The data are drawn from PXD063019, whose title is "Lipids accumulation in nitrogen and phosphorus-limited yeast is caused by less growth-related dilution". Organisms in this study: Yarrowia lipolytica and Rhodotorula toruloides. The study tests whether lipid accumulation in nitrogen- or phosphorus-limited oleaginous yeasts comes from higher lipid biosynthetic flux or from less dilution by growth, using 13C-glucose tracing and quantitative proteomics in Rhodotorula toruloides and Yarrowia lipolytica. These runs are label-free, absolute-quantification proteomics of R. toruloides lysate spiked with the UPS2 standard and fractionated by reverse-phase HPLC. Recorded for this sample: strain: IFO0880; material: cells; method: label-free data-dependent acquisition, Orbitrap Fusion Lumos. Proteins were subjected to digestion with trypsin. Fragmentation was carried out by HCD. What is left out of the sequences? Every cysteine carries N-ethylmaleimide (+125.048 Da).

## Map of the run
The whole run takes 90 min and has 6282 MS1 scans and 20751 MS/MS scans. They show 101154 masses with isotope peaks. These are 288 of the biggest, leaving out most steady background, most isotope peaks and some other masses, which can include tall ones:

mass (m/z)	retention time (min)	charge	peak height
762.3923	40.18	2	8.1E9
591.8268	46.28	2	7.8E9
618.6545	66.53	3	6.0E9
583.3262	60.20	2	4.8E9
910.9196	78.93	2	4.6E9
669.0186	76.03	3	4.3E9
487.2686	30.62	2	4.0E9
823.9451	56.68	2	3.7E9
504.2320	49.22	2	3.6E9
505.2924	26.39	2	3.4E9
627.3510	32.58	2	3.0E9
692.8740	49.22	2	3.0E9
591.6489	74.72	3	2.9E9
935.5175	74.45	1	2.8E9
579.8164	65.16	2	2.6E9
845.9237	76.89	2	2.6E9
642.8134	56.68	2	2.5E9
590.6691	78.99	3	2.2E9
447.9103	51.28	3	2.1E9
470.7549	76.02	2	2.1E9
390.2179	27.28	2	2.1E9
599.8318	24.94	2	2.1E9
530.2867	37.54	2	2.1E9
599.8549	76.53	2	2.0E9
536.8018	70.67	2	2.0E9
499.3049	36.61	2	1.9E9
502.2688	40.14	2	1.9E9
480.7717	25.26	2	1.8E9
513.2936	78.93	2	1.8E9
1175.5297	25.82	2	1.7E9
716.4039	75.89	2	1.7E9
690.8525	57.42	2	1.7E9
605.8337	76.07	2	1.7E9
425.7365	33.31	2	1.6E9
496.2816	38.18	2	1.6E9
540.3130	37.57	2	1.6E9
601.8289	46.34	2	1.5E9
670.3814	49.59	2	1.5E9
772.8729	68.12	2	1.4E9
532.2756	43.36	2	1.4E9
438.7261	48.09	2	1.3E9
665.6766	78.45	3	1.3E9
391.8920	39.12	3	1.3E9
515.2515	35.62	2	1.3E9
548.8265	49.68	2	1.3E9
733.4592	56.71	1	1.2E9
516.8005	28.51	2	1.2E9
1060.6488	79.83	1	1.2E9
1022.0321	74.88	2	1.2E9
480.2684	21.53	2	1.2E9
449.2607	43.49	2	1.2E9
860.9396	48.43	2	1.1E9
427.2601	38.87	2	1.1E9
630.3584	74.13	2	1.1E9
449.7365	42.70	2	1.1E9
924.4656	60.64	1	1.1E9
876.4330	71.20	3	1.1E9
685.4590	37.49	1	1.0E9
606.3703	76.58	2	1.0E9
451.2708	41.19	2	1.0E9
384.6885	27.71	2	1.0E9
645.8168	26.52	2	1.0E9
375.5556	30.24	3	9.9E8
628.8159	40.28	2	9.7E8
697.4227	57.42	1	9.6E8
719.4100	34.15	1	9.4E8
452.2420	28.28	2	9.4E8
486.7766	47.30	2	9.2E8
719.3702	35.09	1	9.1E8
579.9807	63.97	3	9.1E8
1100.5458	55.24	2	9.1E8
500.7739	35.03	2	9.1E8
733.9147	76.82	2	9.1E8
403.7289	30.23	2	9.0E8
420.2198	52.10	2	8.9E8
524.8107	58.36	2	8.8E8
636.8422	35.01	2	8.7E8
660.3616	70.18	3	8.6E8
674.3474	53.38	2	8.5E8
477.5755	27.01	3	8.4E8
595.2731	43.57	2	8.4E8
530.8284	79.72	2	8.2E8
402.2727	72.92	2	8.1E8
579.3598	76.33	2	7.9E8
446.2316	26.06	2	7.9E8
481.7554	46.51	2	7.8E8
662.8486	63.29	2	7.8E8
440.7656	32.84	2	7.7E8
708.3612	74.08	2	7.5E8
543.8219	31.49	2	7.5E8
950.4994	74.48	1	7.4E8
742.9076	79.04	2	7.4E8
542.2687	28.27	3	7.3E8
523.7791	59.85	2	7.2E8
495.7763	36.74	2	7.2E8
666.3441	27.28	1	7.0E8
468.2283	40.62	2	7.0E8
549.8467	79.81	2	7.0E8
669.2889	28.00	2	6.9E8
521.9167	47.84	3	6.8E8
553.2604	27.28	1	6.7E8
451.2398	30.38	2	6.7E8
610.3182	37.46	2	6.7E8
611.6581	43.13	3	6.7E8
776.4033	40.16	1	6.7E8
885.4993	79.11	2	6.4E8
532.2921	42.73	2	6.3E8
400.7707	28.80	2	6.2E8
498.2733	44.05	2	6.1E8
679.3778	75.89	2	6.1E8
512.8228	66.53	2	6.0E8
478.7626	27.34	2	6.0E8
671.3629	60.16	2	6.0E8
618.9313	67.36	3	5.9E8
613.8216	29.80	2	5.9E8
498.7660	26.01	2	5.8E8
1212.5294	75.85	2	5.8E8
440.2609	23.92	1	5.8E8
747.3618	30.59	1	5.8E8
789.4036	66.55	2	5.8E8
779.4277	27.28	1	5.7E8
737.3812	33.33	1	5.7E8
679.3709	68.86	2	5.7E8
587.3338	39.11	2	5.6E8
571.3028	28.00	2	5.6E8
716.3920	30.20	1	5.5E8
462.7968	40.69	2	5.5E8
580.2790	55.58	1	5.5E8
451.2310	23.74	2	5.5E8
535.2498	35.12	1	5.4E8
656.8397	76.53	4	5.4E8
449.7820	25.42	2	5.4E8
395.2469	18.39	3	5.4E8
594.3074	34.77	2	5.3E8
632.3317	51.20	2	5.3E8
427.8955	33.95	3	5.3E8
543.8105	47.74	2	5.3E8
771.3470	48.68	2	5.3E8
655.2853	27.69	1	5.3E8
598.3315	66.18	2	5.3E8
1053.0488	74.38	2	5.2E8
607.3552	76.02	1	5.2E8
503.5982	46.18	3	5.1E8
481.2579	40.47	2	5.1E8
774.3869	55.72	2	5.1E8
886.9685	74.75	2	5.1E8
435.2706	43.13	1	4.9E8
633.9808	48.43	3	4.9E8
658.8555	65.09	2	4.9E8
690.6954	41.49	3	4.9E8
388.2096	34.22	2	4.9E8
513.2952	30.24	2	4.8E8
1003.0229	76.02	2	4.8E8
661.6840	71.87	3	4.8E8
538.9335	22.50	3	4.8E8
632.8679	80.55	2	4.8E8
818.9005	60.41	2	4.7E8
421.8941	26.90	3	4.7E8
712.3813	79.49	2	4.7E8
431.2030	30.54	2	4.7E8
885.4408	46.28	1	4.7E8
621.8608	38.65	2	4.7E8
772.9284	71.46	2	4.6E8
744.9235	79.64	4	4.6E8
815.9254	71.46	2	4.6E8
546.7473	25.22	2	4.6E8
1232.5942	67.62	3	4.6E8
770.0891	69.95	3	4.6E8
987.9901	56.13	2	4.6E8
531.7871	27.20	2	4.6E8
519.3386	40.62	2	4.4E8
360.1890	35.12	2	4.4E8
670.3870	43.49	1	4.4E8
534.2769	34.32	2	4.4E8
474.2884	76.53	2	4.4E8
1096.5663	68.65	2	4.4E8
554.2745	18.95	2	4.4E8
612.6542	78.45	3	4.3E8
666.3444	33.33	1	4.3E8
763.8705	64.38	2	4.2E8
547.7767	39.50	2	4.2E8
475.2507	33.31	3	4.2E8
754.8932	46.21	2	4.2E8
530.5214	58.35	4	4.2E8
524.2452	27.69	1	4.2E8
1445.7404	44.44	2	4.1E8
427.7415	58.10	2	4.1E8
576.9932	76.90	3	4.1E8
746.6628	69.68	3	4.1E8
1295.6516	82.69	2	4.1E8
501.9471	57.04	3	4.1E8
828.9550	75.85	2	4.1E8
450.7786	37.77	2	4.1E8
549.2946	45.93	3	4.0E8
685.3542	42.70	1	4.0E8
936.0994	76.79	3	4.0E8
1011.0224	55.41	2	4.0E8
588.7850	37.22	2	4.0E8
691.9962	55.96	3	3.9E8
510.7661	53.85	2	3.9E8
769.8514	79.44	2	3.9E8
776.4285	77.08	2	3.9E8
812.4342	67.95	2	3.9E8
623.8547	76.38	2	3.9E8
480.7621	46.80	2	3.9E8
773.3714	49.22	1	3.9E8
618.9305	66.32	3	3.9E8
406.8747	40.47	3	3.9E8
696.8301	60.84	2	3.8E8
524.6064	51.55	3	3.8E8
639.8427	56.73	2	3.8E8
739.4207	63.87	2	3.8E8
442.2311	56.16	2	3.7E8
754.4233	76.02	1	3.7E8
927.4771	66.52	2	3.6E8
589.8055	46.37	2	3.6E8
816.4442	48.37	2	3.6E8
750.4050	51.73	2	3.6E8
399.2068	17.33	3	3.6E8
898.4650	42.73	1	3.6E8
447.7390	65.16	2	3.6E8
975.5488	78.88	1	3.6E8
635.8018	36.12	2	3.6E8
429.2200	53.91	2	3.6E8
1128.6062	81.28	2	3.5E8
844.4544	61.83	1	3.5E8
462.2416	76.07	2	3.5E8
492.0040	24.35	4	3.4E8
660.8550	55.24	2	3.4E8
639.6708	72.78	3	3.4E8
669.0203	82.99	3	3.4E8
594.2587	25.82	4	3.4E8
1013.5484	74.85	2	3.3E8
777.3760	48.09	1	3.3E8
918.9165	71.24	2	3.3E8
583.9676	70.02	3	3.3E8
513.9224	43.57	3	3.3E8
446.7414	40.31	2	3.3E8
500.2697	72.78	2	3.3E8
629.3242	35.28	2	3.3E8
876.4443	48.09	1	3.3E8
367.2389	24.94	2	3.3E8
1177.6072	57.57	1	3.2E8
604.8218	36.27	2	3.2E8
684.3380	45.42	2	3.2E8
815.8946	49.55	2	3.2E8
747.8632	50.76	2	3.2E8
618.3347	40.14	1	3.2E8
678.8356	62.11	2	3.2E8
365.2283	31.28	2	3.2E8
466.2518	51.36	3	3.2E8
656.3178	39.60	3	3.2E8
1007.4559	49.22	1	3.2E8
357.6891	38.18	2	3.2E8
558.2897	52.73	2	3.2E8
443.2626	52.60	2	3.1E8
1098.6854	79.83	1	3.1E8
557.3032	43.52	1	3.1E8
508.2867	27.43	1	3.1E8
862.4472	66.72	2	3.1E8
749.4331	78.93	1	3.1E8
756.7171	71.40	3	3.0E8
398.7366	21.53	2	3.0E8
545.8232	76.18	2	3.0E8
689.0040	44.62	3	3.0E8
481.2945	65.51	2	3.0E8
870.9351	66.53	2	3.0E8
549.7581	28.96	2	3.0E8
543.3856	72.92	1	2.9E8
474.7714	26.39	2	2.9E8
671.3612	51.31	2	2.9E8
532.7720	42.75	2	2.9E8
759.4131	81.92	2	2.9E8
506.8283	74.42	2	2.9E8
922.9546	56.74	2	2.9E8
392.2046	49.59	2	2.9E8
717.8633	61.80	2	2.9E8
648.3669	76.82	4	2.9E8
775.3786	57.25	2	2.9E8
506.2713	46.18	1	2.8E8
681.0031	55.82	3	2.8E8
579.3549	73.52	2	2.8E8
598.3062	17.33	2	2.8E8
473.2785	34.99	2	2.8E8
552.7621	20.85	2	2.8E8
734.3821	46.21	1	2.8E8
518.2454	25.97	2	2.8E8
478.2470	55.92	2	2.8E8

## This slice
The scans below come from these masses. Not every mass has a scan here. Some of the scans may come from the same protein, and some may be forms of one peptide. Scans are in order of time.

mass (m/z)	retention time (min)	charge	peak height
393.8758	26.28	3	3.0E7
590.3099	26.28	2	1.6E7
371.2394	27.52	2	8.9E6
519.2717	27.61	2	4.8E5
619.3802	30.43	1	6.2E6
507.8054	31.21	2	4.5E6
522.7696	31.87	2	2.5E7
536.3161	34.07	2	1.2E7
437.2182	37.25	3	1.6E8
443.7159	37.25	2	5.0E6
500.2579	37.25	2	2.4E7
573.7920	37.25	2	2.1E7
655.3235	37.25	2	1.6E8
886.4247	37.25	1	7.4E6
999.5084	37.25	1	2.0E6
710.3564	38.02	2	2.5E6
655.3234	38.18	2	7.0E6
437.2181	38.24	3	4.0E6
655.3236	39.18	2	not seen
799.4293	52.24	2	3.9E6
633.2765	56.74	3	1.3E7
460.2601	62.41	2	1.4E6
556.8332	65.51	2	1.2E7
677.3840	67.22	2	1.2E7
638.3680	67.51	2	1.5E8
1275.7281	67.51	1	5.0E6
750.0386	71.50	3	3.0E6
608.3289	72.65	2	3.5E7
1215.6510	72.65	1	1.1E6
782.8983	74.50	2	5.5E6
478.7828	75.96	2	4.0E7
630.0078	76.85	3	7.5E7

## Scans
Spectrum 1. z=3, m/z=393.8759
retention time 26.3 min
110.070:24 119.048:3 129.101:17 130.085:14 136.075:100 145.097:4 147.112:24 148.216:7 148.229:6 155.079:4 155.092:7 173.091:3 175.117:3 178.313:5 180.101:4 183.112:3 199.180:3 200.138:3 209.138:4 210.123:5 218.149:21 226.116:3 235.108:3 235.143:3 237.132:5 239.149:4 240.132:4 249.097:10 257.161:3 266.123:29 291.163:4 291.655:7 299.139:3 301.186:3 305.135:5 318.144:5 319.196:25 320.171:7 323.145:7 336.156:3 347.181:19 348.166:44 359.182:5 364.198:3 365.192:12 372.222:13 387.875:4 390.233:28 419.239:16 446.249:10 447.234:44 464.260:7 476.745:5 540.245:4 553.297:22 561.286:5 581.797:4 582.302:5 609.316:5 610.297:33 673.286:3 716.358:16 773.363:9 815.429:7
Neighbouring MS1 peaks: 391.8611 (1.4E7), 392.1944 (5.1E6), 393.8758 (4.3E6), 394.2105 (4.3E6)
Call: QVHVYYATAK, 0.99
Annotation: 110.07: imm(H) | 129.10: y1-H2O | 130.09: y1-NH3 | 136.08: imm(Y) | 145.10: int. AT-CO | 147.11: y1 | 155.08: int. AT-H2O | 173.09: int. AT | 200.14: a2 | 209.14: int. VH-CO | 210.12: b2-H2O | 218.15: y2 | 235.11: int. YA | 237.13: int. VH | 301.19: y3-H2O | 318.14: int. YAT-H2O | 319.20: y3 | 336.16: int. YAT | 347.18: b3-H2O | 348.17: b3-NH3 | 365.19: b3 | 372.22: y4-H2O | 387.88: precursor-H2O 3+ | 390.23: y4 | 446.25: b4-H2O | 447.23: b4-NH3 | 464.26: b4 | 476.75: y8 2+ | 553.30: y5 | 609.32: b5-H2O | 610.30: b5-NH3 | 716.36: y6 | 773.36: b6-NH3 | 815.43: y7

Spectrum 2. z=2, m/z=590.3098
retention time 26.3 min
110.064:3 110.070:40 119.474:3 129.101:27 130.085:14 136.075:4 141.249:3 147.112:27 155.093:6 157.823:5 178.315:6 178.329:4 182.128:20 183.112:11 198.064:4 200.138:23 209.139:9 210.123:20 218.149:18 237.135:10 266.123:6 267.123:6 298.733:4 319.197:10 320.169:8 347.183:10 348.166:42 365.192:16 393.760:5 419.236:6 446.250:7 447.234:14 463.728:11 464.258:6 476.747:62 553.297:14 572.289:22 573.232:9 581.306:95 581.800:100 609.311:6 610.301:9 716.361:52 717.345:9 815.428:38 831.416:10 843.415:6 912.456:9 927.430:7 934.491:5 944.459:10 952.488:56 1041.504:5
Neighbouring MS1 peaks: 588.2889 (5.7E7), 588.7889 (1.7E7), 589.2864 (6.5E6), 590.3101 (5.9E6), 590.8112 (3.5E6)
Same neutral mass as scan 1, at another charge and at about the same time. Shared peaks include that scan's b4, y1, y2, y3, y5, y6, y7 and y8 2+.
Call: QVHVYYATAK, 0.99
Annotation: 110.07: imm(H) | 129.10: y1-H2O | 130.09: y1-NH3 | 136.08: imm(Y) | 147.11: y1 | 200.14: a2 | 209.14: int. VH-CO | 210.12: b2-H2O | 218.15: y2 | 237.14: int. VH | 319.20: y3 | 347.18: b3-H2O | 348.17: b3-NH3 | 365.19: b3 | 446.25: b4-H2O | 447.23: b4-NH3 | 464.26: b4 | 476.75: y8 2+ | 553.30: y5 | 581.31: precursor-H2O 2+ | 581.80: precursor-NH3 2+ | 609.31: b5-H2O | 610.30: b5-NH3 | 716.36: y6 | 815.43: y7 | 843.42: b7-H2O | 944.46: b8-H2O | 952.49: y8

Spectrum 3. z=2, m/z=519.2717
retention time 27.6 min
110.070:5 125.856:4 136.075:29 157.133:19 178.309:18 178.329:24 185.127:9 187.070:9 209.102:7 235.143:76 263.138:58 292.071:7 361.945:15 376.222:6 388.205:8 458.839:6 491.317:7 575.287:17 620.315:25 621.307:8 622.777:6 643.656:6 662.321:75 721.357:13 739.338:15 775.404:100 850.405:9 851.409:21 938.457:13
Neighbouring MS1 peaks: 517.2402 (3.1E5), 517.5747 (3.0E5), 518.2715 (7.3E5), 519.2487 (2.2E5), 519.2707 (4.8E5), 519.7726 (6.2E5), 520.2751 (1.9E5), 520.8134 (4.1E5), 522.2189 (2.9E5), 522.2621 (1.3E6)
Call: VYLSANSGAR, 0.90
Annotation: 136.08: imm(Y) | 235.14: a2 | 263.14: b2 | 376.22: b3 | 388.21: y8 2+ | 575.29: y6 | 662.32: y7 | 775.40: y8 | 938.46: y9

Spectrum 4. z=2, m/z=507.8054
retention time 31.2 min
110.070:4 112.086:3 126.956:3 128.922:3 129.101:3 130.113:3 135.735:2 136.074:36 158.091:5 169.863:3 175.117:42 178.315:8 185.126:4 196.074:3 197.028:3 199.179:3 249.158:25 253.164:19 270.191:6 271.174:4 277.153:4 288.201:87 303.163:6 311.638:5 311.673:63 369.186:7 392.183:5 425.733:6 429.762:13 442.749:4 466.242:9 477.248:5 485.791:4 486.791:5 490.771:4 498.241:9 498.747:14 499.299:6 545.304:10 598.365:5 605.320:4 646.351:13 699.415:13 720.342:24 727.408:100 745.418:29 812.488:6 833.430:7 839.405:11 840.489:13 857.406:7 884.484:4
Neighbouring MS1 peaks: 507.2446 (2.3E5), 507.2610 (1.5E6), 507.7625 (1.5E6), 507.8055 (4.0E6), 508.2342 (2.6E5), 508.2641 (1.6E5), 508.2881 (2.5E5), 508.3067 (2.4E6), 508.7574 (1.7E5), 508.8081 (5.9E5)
Call: LRVTGAEIR, 0.95
Annotation: 112.09: imm(R-NH3) | 158.09: y1-NH3 | 175.12: y1 | 253.16: b2-NH3 | 270.19: b2 | 271.17: y2-NH3 | 288.20: y2 | 442.75: y8-NH3 2+ | 499.30: precursor-NH3 2+ | 545.30: y5 | 598.37: b6 | 646.35: y6 | 699.42: a7 | 727.41: b7 | 745.42: y7 | 840.49: b8 | 884.48: y8-NH3

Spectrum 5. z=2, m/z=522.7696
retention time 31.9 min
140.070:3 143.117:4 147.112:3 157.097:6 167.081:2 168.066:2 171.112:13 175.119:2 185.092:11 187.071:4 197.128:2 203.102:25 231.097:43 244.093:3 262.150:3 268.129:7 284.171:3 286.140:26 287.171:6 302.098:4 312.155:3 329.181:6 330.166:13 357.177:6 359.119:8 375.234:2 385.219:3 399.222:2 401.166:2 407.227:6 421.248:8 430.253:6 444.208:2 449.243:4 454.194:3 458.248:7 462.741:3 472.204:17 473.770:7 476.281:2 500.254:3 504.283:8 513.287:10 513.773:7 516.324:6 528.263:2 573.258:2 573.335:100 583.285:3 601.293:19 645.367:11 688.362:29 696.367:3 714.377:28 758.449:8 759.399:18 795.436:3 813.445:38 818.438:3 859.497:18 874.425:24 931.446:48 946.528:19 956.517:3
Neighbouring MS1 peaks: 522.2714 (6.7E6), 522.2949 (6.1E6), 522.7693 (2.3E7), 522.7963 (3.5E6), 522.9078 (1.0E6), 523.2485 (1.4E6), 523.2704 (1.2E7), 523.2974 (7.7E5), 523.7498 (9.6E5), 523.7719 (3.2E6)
Call: LGDADPTLSR, 0.99
Annotation: 143.12: a2 | 171.11: b2 | 175.12: y1 | 187.07: int. DA | 244.09: int. GDA | 262.15: y2 | 268.13: b3-H2O | 286.14: b3 | 287.17: y5 2+ | 302.10: int. DAD | 329.18: a4 | 357.18: b4 | 359.12: int. GDAD | 375.23: y3 | 399.22: int. PTLS | 444.21: a5 | 454.19: b5-H2O | 472.20: b5 | 476.28: y4 | 573.34: y5 | 688.36: y6 | 759.40: y7 | 874.43: y8 | 931.45: y9

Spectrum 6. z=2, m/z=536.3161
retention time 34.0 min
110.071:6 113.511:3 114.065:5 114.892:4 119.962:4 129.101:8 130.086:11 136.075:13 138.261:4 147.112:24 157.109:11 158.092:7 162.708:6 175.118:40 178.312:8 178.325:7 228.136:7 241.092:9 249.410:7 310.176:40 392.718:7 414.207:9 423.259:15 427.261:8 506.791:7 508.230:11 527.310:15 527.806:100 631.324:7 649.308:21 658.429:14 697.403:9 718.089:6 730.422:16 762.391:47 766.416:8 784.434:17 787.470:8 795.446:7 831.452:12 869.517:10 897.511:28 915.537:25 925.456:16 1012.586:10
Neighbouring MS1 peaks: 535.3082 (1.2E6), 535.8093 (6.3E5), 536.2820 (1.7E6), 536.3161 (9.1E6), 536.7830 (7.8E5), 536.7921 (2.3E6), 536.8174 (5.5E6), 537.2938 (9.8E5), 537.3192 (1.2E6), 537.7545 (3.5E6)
Call: RQEVLASLR, 0.85
Annotation: 157.11: y1-H2O | 158.09: y1-NH3 | 175.12: y1 | 392.72: b7 2+ | 414.21: b3 | 527.31: precursor-H2O 2+ | 527.81: precursor-NH3 2+ | 658.43: y6 | 697.40: b6 | 766.42: b7-H2O | 784.43: b7 | 787.47: y7 | 897.51: b8 | 915.54: y8

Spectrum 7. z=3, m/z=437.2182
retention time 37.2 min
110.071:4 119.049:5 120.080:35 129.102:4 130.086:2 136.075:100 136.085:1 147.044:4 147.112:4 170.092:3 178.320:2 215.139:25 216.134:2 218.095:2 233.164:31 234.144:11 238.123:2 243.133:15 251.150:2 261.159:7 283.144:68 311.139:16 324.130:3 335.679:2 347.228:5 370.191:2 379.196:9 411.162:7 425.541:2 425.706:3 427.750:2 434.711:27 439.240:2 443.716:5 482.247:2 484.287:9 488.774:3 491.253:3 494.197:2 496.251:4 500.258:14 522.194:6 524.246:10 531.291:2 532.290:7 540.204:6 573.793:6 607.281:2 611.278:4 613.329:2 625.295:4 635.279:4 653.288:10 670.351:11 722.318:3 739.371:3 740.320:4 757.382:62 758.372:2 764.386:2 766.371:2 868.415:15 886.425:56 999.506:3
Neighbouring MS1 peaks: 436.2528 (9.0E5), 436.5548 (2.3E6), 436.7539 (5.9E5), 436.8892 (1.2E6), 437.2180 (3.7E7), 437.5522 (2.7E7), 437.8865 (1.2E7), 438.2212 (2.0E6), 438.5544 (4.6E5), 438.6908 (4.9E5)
Call: YFIESGEHISK, 0.99
Annotation: 110.07: imm(H) | 120.08: imm(F) | 129.10: y1-H2O | 130.09: y1-NH3 | 136.08: imm(Y) | 147.11: y1 | 215.14: int. IE-CO | 216.13: y2-H2O | 233.16: int. FI-CO | 234.14: y2 | 243.13: int. IE | 251.15: int. HI | 261.16: int. FI | 283.14: a2 | 311.14: b2 | 324.13: int. GEH | 335.68: y6 2+ | 347.23: y3 | 370.19: y7-H2O 2+ | 379.20: y7 2+ | 411.16: int. SGEH | 434.71: y8-H2O 2+ | 443.72: y8 2+ | 484.29: y4 | 491.25: y9-H2O 2+ | 500.26: y9 2+ | 573.79: y10 2+ | 613.33: y5 | 670.35: y6 | 739.37: y7-H2O | 757.38: y7 | 868.42: y8-H2O | 886.43: y8 | 999.51: y9

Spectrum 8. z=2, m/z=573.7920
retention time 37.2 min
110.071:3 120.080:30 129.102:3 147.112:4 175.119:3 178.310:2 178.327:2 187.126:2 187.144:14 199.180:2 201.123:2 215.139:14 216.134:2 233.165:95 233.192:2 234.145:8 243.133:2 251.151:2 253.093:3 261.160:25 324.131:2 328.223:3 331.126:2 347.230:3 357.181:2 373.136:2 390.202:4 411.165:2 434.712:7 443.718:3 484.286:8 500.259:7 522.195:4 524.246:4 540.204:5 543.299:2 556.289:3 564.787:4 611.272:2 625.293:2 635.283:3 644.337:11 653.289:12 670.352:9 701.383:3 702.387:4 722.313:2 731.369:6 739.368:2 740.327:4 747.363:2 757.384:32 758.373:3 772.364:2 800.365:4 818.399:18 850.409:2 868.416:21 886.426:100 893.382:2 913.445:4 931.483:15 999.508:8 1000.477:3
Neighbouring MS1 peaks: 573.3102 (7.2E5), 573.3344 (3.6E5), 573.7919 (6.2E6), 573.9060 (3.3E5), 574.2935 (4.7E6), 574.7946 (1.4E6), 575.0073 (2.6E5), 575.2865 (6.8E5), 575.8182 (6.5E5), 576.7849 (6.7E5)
Against scan 7, this peptide measures about 163.06 Da lighter. The two peak together, so the shorter may have broken off the longer in the ion source. Recurring here: scan 7's y3, y4, y6, y7, y8, y8 2+, y9 and y9 2+.
Call: FIESGEHISK, 0.99
Annotation: 110.07: imm(H) | 120.08: imm(F) | 129.10: y1-H2O | 147.11: y1 | 201.12: int. IS | 215.14: int. IE-CO | 216.13: y2-H2O | 233.17: a2 | 234.15: y2 | 243.13: int. IE | 251.15: int. HI | 261.16: b2 | 324.13: int. GEH | 347.23: y3 | 390.20: b3 | 411.17: int. SGEH | 434.71: y8-H2O 2+ | 443.72: y8 2+ | 484.29: y4 | 500.26: y9 2+ | 564.79: precursor-H2O 2+ | 670.35: y6 | 739.37: y7-H2O | 757.38: y7 | 772.36: a7 | 800.37: b7 | 868.42: y8-H2O | 886.43: y8 | 913.45: b8 | 999.51: y9 | 1000.48: b9

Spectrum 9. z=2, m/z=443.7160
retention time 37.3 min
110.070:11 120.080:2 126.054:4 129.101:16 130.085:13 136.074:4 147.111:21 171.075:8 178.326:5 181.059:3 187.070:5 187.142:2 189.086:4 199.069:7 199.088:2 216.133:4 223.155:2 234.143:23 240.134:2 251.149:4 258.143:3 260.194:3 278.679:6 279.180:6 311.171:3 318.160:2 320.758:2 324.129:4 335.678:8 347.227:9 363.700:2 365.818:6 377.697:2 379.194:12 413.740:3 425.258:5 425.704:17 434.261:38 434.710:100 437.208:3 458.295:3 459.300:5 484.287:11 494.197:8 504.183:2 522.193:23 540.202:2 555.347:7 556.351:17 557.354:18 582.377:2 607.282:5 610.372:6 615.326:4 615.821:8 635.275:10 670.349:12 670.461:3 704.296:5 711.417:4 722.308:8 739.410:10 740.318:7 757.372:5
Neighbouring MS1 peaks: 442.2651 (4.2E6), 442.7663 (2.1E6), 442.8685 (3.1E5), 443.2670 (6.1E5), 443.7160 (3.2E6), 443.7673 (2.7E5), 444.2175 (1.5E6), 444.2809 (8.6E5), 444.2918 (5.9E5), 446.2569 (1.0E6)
Relative to scan 8, the neutral mass is about 260.15 Da lighter. The two peak together, so the shorter may have broken off the longer in the ion source. Recurring here: scan 8's y1, y2, y3, y4, y6 and y7. Moved by the same mass: scan 8's b7 to 540.20 (b5 here), b9 to 740.32 (b7 here).
Call: ESGEHISK, 0.99
Annotation: 110.07: imm(H) | 129.10: y1-H2O | 130.09: y1-NH3 | 147.11: y1 | 187.07: int. GE | 189.09: a2 | 199.07: b2-H2O | 216.13: y2-H2O | 223.16: int. HI-CO | 234.14: y2 | 251.15: int. HI | 324.13: int. GEH | 335.68: y6 2+ | 347.23: y3 | 379.19: y7 2+ | 434.71: precursor-H2O 2+ | 484.29: y4 | 522.19: b5-H2O | 540.20: b5 | 635.28: b6-H2O | 670.35: y6 | 722.31: b7-H2O | 740.32: b7 | 757.37: y7

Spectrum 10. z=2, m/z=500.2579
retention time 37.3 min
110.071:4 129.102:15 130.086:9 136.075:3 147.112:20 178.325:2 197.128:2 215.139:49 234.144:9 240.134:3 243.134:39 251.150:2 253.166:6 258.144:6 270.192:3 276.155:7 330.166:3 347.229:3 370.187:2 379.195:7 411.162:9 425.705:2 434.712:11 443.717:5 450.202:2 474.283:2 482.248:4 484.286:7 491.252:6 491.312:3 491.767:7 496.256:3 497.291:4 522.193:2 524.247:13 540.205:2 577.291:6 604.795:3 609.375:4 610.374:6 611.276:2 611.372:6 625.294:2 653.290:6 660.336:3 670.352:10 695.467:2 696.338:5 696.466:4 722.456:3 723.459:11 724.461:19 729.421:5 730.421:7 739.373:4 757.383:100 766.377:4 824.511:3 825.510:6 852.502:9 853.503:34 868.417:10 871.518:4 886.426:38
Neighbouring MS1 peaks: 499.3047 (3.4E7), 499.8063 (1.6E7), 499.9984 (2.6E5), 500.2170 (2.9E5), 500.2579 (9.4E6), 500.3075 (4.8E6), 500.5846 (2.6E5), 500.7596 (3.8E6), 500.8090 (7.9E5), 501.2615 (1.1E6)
Compared with scan 9, the neutral mass is about 113.08 Da heavier. The two peak together, so the shorter may have broken off the longer in the ion source. Recurring here: that scan's y1, y2, y3, y4, y6, y7 and y7 2+. Shifted by that mass: scan 9's b5 to 653.29 (b6 here).
Call: IESGEHISK, 0.99
Annotation: 110.07: imm(H) | 129.10: y1-H2O | 130.09: y1-NH3 | 147.11: y1 | 215.14: a2 | 234.14: y2 | 243.13: b2 | 251.15: int. HI | 330.17: b3 | 347.23: y3 | 370.19: y7-H2O 2+ | 379.20: y7 2+ | 411.16: int. SGEH | 434.71: y8-H2O 2+ | 443.72: y8 2+ | 484.29: y4 | 491.25: precursor-H2O 2+ | 625.29: a6 | 653.29: b6 | 670.35: y6 | 739.37: y7-H2O | 757.38: y7 | 766.38: b7 | 868.42: y8-H2O | 886.43: y8

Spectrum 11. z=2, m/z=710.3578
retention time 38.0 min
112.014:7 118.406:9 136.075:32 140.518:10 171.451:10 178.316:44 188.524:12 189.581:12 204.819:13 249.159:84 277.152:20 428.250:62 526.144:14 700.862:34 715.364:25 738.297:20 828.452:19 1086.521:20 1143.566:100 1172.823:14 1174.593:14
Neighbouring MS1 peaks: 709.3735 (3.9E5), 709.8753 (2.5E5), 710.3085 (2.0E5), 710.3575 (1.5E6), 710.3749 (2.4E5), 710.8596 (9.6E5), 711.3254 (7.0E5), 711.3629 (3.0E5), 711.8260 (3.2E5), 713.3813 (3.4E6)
Call: YLGGNSLESAPPSK, 0.90
Annotation: 136.08: imm(Y) | 249.16: a2 | 277.15: b2 | 428.25: y4 | 715.36: y7 | 828.45: y8 | 1143.57: y12

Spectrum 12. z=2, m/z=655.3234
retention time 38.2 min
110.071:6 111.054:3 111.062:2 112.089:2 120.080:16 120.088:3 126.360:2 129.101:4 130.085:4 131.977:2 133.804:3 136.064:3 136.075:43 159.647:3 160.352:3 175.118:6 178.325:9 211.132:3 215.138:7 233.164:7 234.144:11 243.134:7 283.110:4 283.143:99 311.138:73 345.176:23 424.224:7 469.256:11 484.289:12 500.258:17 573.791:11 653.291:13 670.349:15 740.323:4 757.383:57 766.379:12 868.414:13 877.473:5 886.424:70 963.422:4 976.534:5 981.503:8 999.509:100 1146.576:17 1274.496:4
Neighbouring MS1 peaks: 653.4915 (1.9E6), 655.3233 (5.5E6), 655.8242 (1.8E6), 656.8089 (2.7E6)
The same neutral mass as scan 7, at another charge. The peaks in common include scan 7's y2, y4, y6, y7, y8, y9, y9 2+ and y10 2+.
Call: YFIESGEHISK, 0.99
Annotation: 110.07: imm(H) | 120.08: imm(F) | 129.10: y1-H2O | 130.09: y1-NH3 | 136.08: imm(Y) | 215.14: int. IE-CO | 234.14: y2 | 243.13: int. IE | 283.14: a2 | 311.14: b2 | 424.22: b3 | 484.29: y4 | 500.26: y9 2+ | 573.79: y10 2+ | 670.35: y6 | 757.38: y7 | 868.41: y8-H2O | 886.42: y8 | 963.42: b8 | 981.50: y9-H2O | 999.51: y9 | 1146.58: y10

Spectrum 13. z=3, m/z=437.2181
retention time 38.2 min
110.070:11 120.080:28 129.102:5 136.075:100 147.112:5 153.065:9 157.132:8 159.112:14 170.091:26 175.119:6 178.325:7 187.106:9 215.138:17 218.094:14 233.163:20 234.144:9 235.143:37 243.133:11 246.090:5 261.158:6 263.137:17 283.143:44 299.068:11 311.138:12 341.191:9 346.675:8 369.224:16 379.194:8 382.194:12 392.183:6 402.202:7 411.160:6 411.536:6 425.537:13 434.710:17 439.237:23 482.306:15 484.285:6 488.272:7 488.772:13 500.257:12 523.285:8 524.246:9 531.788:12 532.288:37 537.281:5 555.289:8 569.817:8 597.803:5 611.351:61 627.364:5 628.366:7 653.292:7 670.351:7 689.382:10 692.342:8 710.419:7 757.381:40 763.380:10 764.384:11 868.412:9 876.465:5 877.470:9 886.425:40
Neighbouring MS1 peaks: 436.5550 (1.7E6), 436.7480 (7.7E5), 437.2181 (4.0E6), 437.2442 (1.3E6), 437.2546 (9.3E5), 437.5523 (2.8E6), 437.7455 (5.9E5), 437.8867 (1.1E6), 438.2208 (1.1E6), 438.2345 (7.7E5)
The same neutral mass as scan 12, at another charge and at about the same time. The peaks in common include that scan's b2, y2, y4, y6, y7, y8 and y9 2+.
Call: YFIESGEHISK, 0.99
Annotation: 110.07: imm(H) | 120.08: imm(F) | 129.10: y1-H2O | 136.08: imm(Y) | 147.11: y1 | 234.14: y2 | 283.14: a2 | 311.14: b2 | 379.19: y7 2+ | 411.16: int. SGEH | 434.71: y8-H2O 2+ | 484.29: y4 | 500.26: y9 2+ | 670.35: y6 | 757.38: y7 | 868.41: y8-H2O | 886.43: y8

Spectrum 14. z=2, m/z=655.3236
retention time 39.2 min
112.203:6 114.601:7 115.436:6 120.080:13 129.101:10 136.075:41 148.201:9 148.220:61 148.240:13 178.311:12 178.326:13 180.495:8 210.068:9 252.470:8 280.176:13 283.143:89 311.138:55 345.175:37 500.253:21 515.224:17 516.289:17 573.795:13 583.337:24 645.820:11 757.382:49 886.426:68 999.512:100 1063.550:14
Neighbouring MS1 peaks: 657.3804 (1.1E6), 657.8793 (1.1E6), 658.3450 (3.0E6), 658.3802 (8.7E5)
Same neutral mass as scan 7, at another charge, but 2 min later. Recurring here: scan 7's b2, y7, y8, y9, y9 2+ and y10 2+.
Call: YFIESGEHISK, 0.90
Annotation: 120.08: imm(F) | 129.10: y1-H2O | 136.08: imm(Y) | 283.14: a2 | 311.14: b2 | 500.25: y9 2+ | 573.80: y10 2+ | 757.38: y7 | 886.43: y8 | 999.51: y9

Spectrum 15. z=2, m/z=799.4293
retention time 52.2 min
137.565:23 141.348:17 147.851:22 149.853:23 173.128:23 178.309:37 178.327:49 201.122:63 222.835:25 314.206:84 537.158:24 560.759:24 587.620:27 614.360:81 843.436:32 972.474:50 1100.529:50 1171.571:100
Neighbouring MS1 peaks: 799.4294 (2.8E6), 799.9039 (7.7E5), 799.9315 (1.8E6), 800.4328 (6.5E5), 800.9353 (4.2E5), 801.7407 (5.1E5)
Call: TVLIAQENDPTQLR, 0.99
Annotation: 173.13: a2 | 201.12: b2 | 314.21: b3 | 614.36: y5 | 843.44: y7 | 972.47: y8 | 1100.53: y9 | 1171.57: y10

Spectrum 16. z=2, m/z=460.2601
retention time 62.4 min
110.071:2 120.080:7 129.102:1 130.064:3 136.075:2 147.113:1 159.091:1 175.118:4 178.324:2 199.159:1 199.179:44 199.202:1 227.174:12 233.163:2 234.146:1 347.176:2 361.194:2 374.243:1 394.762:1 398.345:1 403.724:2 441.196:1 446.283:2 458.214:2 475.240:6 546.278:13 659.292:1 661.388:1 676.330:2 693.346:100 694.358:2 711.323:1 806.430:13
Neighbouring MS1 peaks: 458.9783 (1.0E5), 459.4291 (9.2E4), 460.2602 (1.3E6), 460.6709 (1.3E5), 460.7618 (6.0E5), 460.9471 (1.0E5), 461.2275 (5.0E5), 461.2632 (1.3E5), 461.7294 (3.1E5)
Call: IIFANWR, 0.99
Annotation: 120.08: imm(F) | 159.09: imm(W) | 175.12: y1 | 199.18: a2 | 227.17: b2 | 347.18: y5 2+ | 361.19: y2 | 374.24: b3 | 458.21: y3-NH3 | 475.24: y3 | 546.28: y4 | 693.35: y5 | 806.43: y6

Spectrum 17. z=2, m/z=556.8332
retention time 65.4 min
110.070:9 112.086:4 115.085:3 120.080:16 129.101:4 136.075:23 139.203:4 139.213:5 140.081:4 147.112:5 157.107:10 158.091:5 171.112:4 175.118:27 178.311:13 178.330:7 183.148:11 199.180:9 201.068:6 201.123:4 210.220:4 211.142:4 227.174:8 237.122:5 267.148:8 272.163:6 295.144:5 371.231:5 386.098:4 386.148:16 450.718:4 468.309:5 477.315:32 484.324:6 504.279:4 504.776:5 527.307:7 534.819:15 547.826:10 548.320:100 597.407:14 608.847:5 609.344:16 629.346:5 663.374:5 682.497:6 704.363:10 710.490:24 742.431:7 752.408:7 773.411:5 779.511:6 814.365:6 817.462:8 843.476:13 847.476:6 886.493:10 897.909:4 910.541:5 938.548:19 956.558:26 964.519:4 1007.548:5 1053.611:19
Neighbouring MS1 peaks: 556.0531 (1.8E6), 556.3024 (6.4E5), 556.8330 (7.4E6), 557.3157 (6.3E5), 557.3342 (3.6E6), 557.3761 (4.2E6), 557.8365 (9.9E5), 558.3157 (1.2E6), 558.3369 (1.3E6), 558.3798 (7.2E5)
Call: RLTLLICR, 0.99
Annotation: 112.09: imm(R-NH3) | 157.11: y1-H2O | 158.09: y1-NH3 | 175.12: y1 | 199.18: int. LL-CO | 227.17: int. LL | 386.15: y2-NH3 | 484.32: b4 | 547.83: precursor-H2O 2+ | 548.32: precursor-NH3 2+ | 597.41: b5 | 629.35: y4 | 682.50: a6 | 710.49: b6 | 742.43: y5 | 843.48: y6 | 938.55: b7 | 956.56: y7

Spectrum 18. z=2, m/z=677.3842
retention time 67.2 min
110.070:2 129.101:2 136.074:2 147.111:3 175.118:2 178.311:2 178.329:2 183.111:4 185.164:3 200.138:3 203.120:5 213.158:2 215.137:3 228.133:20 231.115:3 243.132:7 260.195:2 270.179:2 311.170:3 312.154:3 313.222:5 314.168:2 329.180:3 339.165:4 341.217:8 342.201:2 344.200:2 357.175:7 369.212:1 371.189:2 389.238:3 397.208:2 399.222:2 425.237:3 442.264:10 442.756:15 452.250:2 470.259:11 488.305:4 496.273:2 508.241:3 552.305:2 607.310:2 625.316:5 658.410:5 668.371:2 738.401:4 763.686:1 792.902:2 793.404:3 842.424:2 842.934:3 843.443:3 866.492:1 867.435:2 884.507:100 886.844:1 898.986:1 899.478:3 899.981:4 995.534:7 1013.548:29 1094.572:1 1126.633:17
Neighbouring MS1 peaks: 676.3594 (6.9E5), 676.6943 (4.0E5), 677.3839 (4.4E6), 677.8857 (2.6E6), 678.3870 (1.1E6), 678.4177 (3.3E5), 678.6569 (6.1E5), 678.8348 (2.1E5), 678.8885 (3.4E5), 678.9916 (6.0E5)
Call: AGVLEPEGIVEIK, 0.99
Annotation: 129.10: y1-H2O | 147.11: y1 | 185.16: int. VL-CO | 200.14: a3 | 213.16: int. VL | 215.14: int. LE-CO | 228.13: b3 | 243.13: int. LE | 260.20: y2 | 270.18: int. GVL | 313.22: a4 | 341.22: b4 | 342.20: int. VLE | 389.24: y3 | 397.21: int. PEGI | 399.22: int. GVLE | 442.26: a5 | 442.76: y8 2+ | 452.25: b5-H2O | 470.26: b5 | 488.31: y4 | 496.27: int. PEGIV | 625.32: int. PEGIVE | 658.41: y6 | 668.37: precursor-H2O 2+ | 866.49: y8-H2O | 884.51: y8 | 995.53: y9-H2O | 1013.55: y9 | 1094.57: b11 | 1126.63: y10

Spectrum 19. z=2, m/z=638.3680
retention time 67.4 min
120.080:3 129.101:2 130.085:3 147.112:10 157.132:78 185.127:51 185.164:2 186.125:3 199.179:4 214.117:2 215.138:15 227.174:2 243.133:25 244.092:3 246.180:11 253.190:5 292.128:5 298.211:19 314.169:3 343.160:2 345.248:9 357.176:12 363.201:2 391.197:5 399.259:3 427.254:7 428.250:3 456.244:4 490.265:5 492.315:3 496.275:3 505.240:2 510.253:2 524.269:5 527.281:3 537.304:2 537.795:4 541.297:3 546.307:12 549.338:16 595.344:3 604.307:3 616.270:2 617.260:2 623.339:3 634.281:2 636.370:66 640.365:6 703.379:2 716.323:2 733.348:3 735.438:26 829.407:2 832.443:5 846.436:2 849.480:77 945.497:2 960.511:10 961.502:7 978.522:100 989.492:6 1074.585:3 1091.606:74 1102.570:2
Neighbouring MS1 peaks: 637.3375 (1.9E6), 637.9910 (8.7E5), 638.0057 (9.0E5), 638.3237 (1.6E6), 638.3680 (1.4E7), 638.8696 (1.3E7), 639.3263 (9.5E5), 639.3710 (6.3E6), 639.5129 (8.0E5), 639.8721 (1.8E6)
Call: AIIENVSGFVVK, 0.99
Annotation: 120.08: imm(F) | 129.10: y1-H2O | 130.09: y1-NH3 | 147.11: y1 | 157.13: a2 | 185.13: b2 | 199.18: int. II-CO | 214.12: int. NV | 215.14: int. IE-CO | 227.17: int. II | 243.13: int. IE | 244.09: int. EN | 246.18: y2 | 292.13: int. SGF | 298.21: b3 | 343.16: int. ENV | 345.25: y3 | 357.18: int. IEN | 391.20: int. VSGF | 399.26: a4 | 427.25: b4 | 456.24: int. IENV | 492.32: y4 | 524.27: b5-NH3 | 537.30: y10-H2O 2+ | 537.80: y10-NH3 2+ | 541.30: b5 | 546.31: y10 2+ | 549.34: y5 | 623.34: b6-NH3 | 636.37: y6 | 640.37: b6 | 735.44: y7 | 849.48: y8 | 960.51: y9-H2O | 961.50: y9-NH3 | 978.52: y9 | 1074.59: y10-NH3 | 1091.61: y10

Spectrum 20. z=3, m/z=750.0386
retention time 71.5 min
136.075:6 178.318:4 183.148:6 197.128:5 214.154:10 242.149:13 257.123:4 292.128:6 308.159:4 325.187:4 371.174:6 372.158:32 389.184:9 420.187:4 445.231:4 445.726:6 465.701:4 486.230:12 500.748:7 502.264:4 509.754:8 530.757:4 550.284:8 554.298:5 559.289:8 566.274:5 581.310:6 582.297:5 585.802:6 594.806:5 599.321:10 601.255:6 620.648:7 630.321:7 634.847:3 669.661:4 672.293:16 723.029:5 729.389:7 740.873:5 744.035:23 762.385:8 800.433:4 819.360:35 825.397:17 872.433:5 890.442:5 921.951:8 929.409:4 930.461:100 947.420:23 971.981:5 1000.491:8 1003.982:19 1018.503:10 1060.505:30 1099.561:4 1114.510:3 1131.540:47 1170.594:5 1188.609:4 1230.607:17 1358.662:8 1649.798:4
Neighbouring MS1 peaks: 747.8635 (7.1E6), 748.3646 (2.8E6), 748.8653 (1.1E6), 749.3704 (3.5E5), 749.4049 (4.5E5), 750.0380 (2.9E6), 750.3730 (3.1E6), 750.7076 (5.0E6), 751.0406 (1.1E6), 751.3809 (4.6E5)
Call: QLM[+15.9949]PIYQQVALQFADSHDK, 0.99
Annotation: 136.08: imm(Y) | 214.15: a2 | 242.15: b2 | 257.12: int. QQ | 292.13: y5-H2O 2+ | 325.19: b3-CH4SO | 371.17: b3-H2O | 372.16: b3-NH3 | 389.18: b3 | 420.19: int. YQQ | 465.70: y8-NH3 2+ | 502.26: int. PIYQ | 530.76: y9 2+ | 566.27: y10 2+ | 581.31: b5-H2O | 582.30: b5-NH3 | 599.32: b5 | 601.26: y5 | 620.65: y16 3+ | 630.32: int. PIYQQ | 669.66: y17 3+ | 672.29: y6 | 729.39: int. PIYQQV | 744.04: precursor-H2O 3+ | 762.39: b6 | 819.36: y7 | 825.40: y14 2+ | 872.43: b7-H2O | 890.44: b7 | 921.95: y16-NH3 2+ | 929.41: y8-H2O | 930.46: y16 2+ | 947.42: y8 | 971.98: y17-CH4SO 2+ | 1000.49: b8-H2O | 1003.98: y17 2+ | 1018.50: b8 | 1060.51: y9 | 1099.56: b9-H2O | 1114.51: y10-NH3 | 1131.54: y10 | 1170.59: b10-H2O | 1188.61: b10 | 1230.61: y11 | 1358.66: y12 | 1649.80: y14

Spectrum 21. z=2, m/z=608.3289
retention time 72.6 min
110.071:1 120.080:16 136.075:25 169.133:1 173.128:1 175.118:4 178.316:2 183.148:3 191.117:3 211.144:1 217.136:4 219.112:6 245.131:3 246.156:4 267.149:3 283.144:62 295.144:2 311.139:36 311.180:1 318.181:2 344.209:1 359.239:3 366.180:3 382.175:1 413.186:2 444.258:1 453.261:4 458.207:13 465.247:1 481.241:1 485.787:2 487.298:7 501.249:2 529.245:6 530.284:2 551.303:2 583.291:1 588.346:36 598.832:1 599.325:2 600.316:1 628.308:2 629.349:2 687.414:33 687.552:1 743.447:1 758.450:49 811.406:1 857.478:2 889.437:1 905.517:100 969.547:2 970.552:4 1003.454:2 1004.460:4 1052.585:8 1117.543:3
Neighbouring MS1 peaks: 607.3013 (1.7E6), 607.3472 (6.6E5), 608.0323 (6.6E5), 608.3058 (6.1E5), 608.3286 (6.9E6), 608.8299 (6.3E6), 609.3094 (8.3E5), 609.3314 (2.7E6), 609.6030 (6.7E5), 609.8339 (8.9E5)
Call: YFFAVTQLAR, 0.99
Annotation: 120.08: imm(F) | 136.08: imm(Y) | 175.12: y1 | 191.12: int. FA-CO | 219.11: int. FA | 246.16: y2 | 267.15: int. FF-CO | 283.14: a2 | 295.14: int. FF | 311.14: b2 | 318.18: int. FAV | 344.21: y6 2+ | 359.24: y3 | 366.18: int. FFA | 444.26: y8-H2O 2+ | 453.26: y8 2+ | 458.21: b3 | 465.25: int. FFAV | 487.30: y4 | 501.25: a4 | 529.25: b4 | 588.35: y5 | 599.33: precursor-H2O 2+ | 600.32: a5 | 628.31: b5 | 687.41: y6 | 758.45: y7 | 905.52: y8 | 1052.59: y9

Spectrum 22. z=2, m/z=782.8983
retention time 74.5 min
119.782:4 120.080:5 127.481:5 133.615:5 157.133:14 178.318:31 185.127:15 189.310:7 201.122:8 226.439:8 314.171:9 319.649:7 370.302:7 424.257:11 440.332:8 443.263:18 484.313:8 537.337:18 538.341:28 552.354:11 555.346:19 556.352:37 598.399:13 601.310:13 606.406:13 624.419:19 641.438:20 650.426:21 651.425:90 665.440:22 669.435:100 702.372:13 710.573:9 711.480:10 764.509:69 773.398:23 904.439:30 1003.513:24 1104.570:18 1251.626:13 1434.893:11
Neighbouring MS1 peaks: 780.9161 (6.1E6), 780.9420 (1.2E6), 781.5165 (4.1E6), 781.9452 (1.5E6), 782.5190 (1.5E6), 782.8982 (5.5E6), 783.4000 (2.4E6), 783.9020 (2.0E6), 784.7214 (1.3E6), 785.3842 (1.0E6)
Call: AIEFTVMATPEDLK, 0.99
Annotation: 120.08: imm(F) | 157.13: a2 | 185.13: b2 | 314.17: b3 | 601.31: y5 | 702.37: y6 | 773.40: y7 | 904.44: y8 | 1003.51: y9 | 1104.57: y10 | 1251.63: y11

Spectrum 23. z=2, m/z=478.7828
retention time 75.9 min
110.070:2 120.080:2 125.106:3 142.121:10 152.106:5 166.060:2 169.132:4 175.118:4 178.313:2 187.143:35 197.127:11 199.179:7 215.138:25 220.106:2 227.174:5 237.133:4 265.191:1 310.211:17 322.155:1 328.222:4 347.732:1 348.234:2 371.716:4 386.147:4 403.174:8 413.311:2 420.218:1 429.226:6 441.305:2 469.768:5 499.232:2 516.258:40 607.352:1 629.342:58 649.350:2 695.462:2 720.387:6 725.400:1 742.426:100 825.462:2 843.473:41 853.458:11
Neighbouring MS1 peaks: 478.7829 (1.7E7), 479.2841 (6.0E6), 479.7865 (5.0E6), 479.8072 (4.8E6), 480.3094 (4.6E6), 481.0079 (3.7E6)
Compared with scan 17, this peptide measures about 156.10 Da lighter. Recurring here: scan 17's y1, y4, y5 and y6. Shifted by that mass: scan 17's b4 to 328.22 (b3 here), b5 to 441.31 (b4 here).
Call: LTLLICR, 0.99
Annotation: 175.12: y1 | 187.14: a2 | 197.13: b2-H2O | 199.18: int. LL-CO | 215.14: b2 | 227.17: int. LL | 310.21: b3-H2O | 328.22: b3 | 371.72: y5 2+ | 386.15: y2-NH3 | 403.17: y2 | 413.31: a4 | 441.31: b4 | 499.23: y3-NH3 | 516.26: y3 | 629.34: y4 | 725.40: y5-NH3 | 742.43: y5 | 825.46: y6-H2O | 843.47: y6

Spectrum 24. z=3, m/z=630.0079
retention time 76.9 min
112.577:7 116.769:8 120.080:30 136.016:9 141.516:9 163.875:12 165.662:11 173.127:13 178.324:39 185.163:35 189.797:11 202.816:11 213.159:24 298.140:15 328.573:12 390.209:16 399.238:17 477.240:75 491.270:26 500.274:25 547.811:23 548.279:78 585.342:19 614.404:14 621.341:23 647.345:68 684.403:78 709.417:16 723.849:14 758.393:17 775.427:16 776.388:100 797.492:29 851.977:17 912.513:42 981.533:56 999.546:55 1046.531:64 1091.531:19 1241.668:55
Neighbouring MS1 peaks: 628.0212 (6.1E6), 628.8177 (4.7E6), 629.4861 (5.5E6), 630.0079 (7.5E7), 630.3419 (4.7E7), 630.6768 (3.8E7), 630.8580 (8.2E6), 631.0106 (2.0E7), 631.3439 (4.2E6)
Call: RLVTDVLDSLEVASSQR, 0.99
Annotation: 185.16: int. LV-CO | 213.16: int. LV | 390.21: y3 | 477.24: y4 | 491.27: b9-H2O 2+ | 500.27: b9 2+ | 547.81: b10-H2O 2+ | 548.28: y5 | 621.34: b11 2+ | 647.35: y6 | 684.40: b6 | 776.39: y7 | 797.49: b7 | 912.51: b8 | 981.53: b9-H2O | 999.55: b9 | 1091.53: y10 | 1241.67: b11

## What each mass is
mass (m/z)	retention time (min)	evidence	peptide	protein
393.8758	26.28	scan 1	QVHVYYATAK	Acetyl-CoA carboxylase (A0A0K3C6V6)
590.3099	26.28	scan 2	QVHVYYATAK	Acetyl-CoA carboxylase (A0A0K3C6V6)
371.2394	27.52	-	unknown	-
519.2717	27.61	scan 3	VYLSANSGAR	Acetyl-CoA carboxylase (A0A0K3C6V6)
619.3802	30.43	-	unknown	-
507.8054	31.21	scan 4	LRVTGAEIR	Acetyl-CoA carboxylase (A0A0K3C6V6)
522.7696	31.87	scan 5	LGDADPTLSR	Acetyl-CoA carboxylase (A0A0K3C6V6)
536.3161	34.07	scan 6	RQEVLASLR	-
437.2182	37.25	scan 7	YFIESGEHISK	Acetyl-CoA carboxylase (A0A0K3C6V6)
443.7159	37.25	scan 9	ESGEHISK	Acetyl-CoA carboxylase (A0A0K3C6V6)
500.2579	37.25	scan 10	IESGEHISK	Acetyl-CoA carboxylase (A0A0K3C6V6)
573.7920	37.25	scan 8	FIESGEHISK	Acetyl-CoA carboxylase (A0A0K3C6V6)
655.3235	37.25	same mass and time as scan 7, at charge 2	YFIESGEHISK	Acetyl-CoA carboxylase (A0A0K3C6V6)
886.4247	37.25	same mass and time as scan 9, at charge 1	ESGEHISK	Acetyl-CoA carboxylase (A0A0K3C6V6)
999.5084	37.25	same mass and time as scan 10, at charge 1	IESGEHISK	Acetyl-CoA carboxylase (A0A0K3C6V6)
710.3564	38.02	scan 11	YLGGNSLESAPPSK	Acetyl-CoA carboxylase (A0A0K3C6V6)
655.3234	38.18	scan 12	YFIESGEHISK	Acetyl-CoA carboxylase (A0A0K3C6V6)
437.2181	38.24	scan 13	YFIESGEHISK	Acetyl-CoA carboxylase (A0A0K3C6V6)
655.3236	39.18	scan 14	YFIESGEHISK	Acetyl-CoA carboxylase (A0A0K3C6V6)
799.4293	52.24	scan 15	TVLIAQENDPTQLR	Acetyl-CoA carboxylase (A0A0K3C6V6)
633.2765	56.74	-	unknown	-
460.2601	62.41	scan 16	IIFANWR	Acetyl-CoA carboxylase (A0A0K3C6V6)
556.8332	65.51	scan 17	RLTLLICR	Acetyl-CoA carboxylase (A0A0K3C6V6)
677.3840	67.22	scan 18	AGVLEPEGIVEIK	Acetyl-CoA carboxylase (A0A0K3C6V6)
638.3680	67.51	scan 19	AIIENVSGFVVK	Acetyl-CoA carboxylase (A0A0K3C6V6)
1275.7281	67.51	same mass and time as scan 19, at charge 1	AIIENVSGFVVK	Acetyl-CoA carboxylase (A0A0K3C6V6)
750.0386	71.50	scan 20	QLM[+15.9949]PIYQQVALQFADSHDK	Acetyl-CoA carboxylase (A0A0K3C6V6)
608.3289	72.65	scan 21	YFFAVTQLAR	Acetyl-CoA carboxylase (A0A0K3C6V6)
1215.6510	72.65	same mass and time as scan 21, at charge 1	YFFAVTQLAR	Acetyl-CoA carboxylase (A0A0K3C6V6)
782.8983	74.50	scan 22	AIEFTVMATPEDLK	Acetyl-CoA carboxylase (A0A0K3C6V6)
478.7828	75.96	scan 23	LTLLICR	Acetyl-CoA carboxylase (A0A0K3C6V6)
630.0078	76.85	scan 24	RLVTDVLDSLEVASSQR	Acetyl-CoA carboxylase (A0A0K3C6V6)

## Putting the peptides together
- Scans 1, 2, 3, 4, 5, 7, 8, 9, 10, 11, 12, 13, 14, 15, 16, 17, 18, 19, 20, 21, 22, 23 and 24: 19 peptides of Acetyl-CoA carboxylase (FGENESH: predicted gene_1.238, A0A0K3C6V6). These scans cover residues 33-46, 92-105, 691-704, 714-724, 1261-1268, 1321-1330, 1365-1381, 1422-1430, 1445-1456, 1604-1613, 1620-1629, 1949-1955, 2024-2036, 2083-2101 and 2141-2150 of its 2233 residues.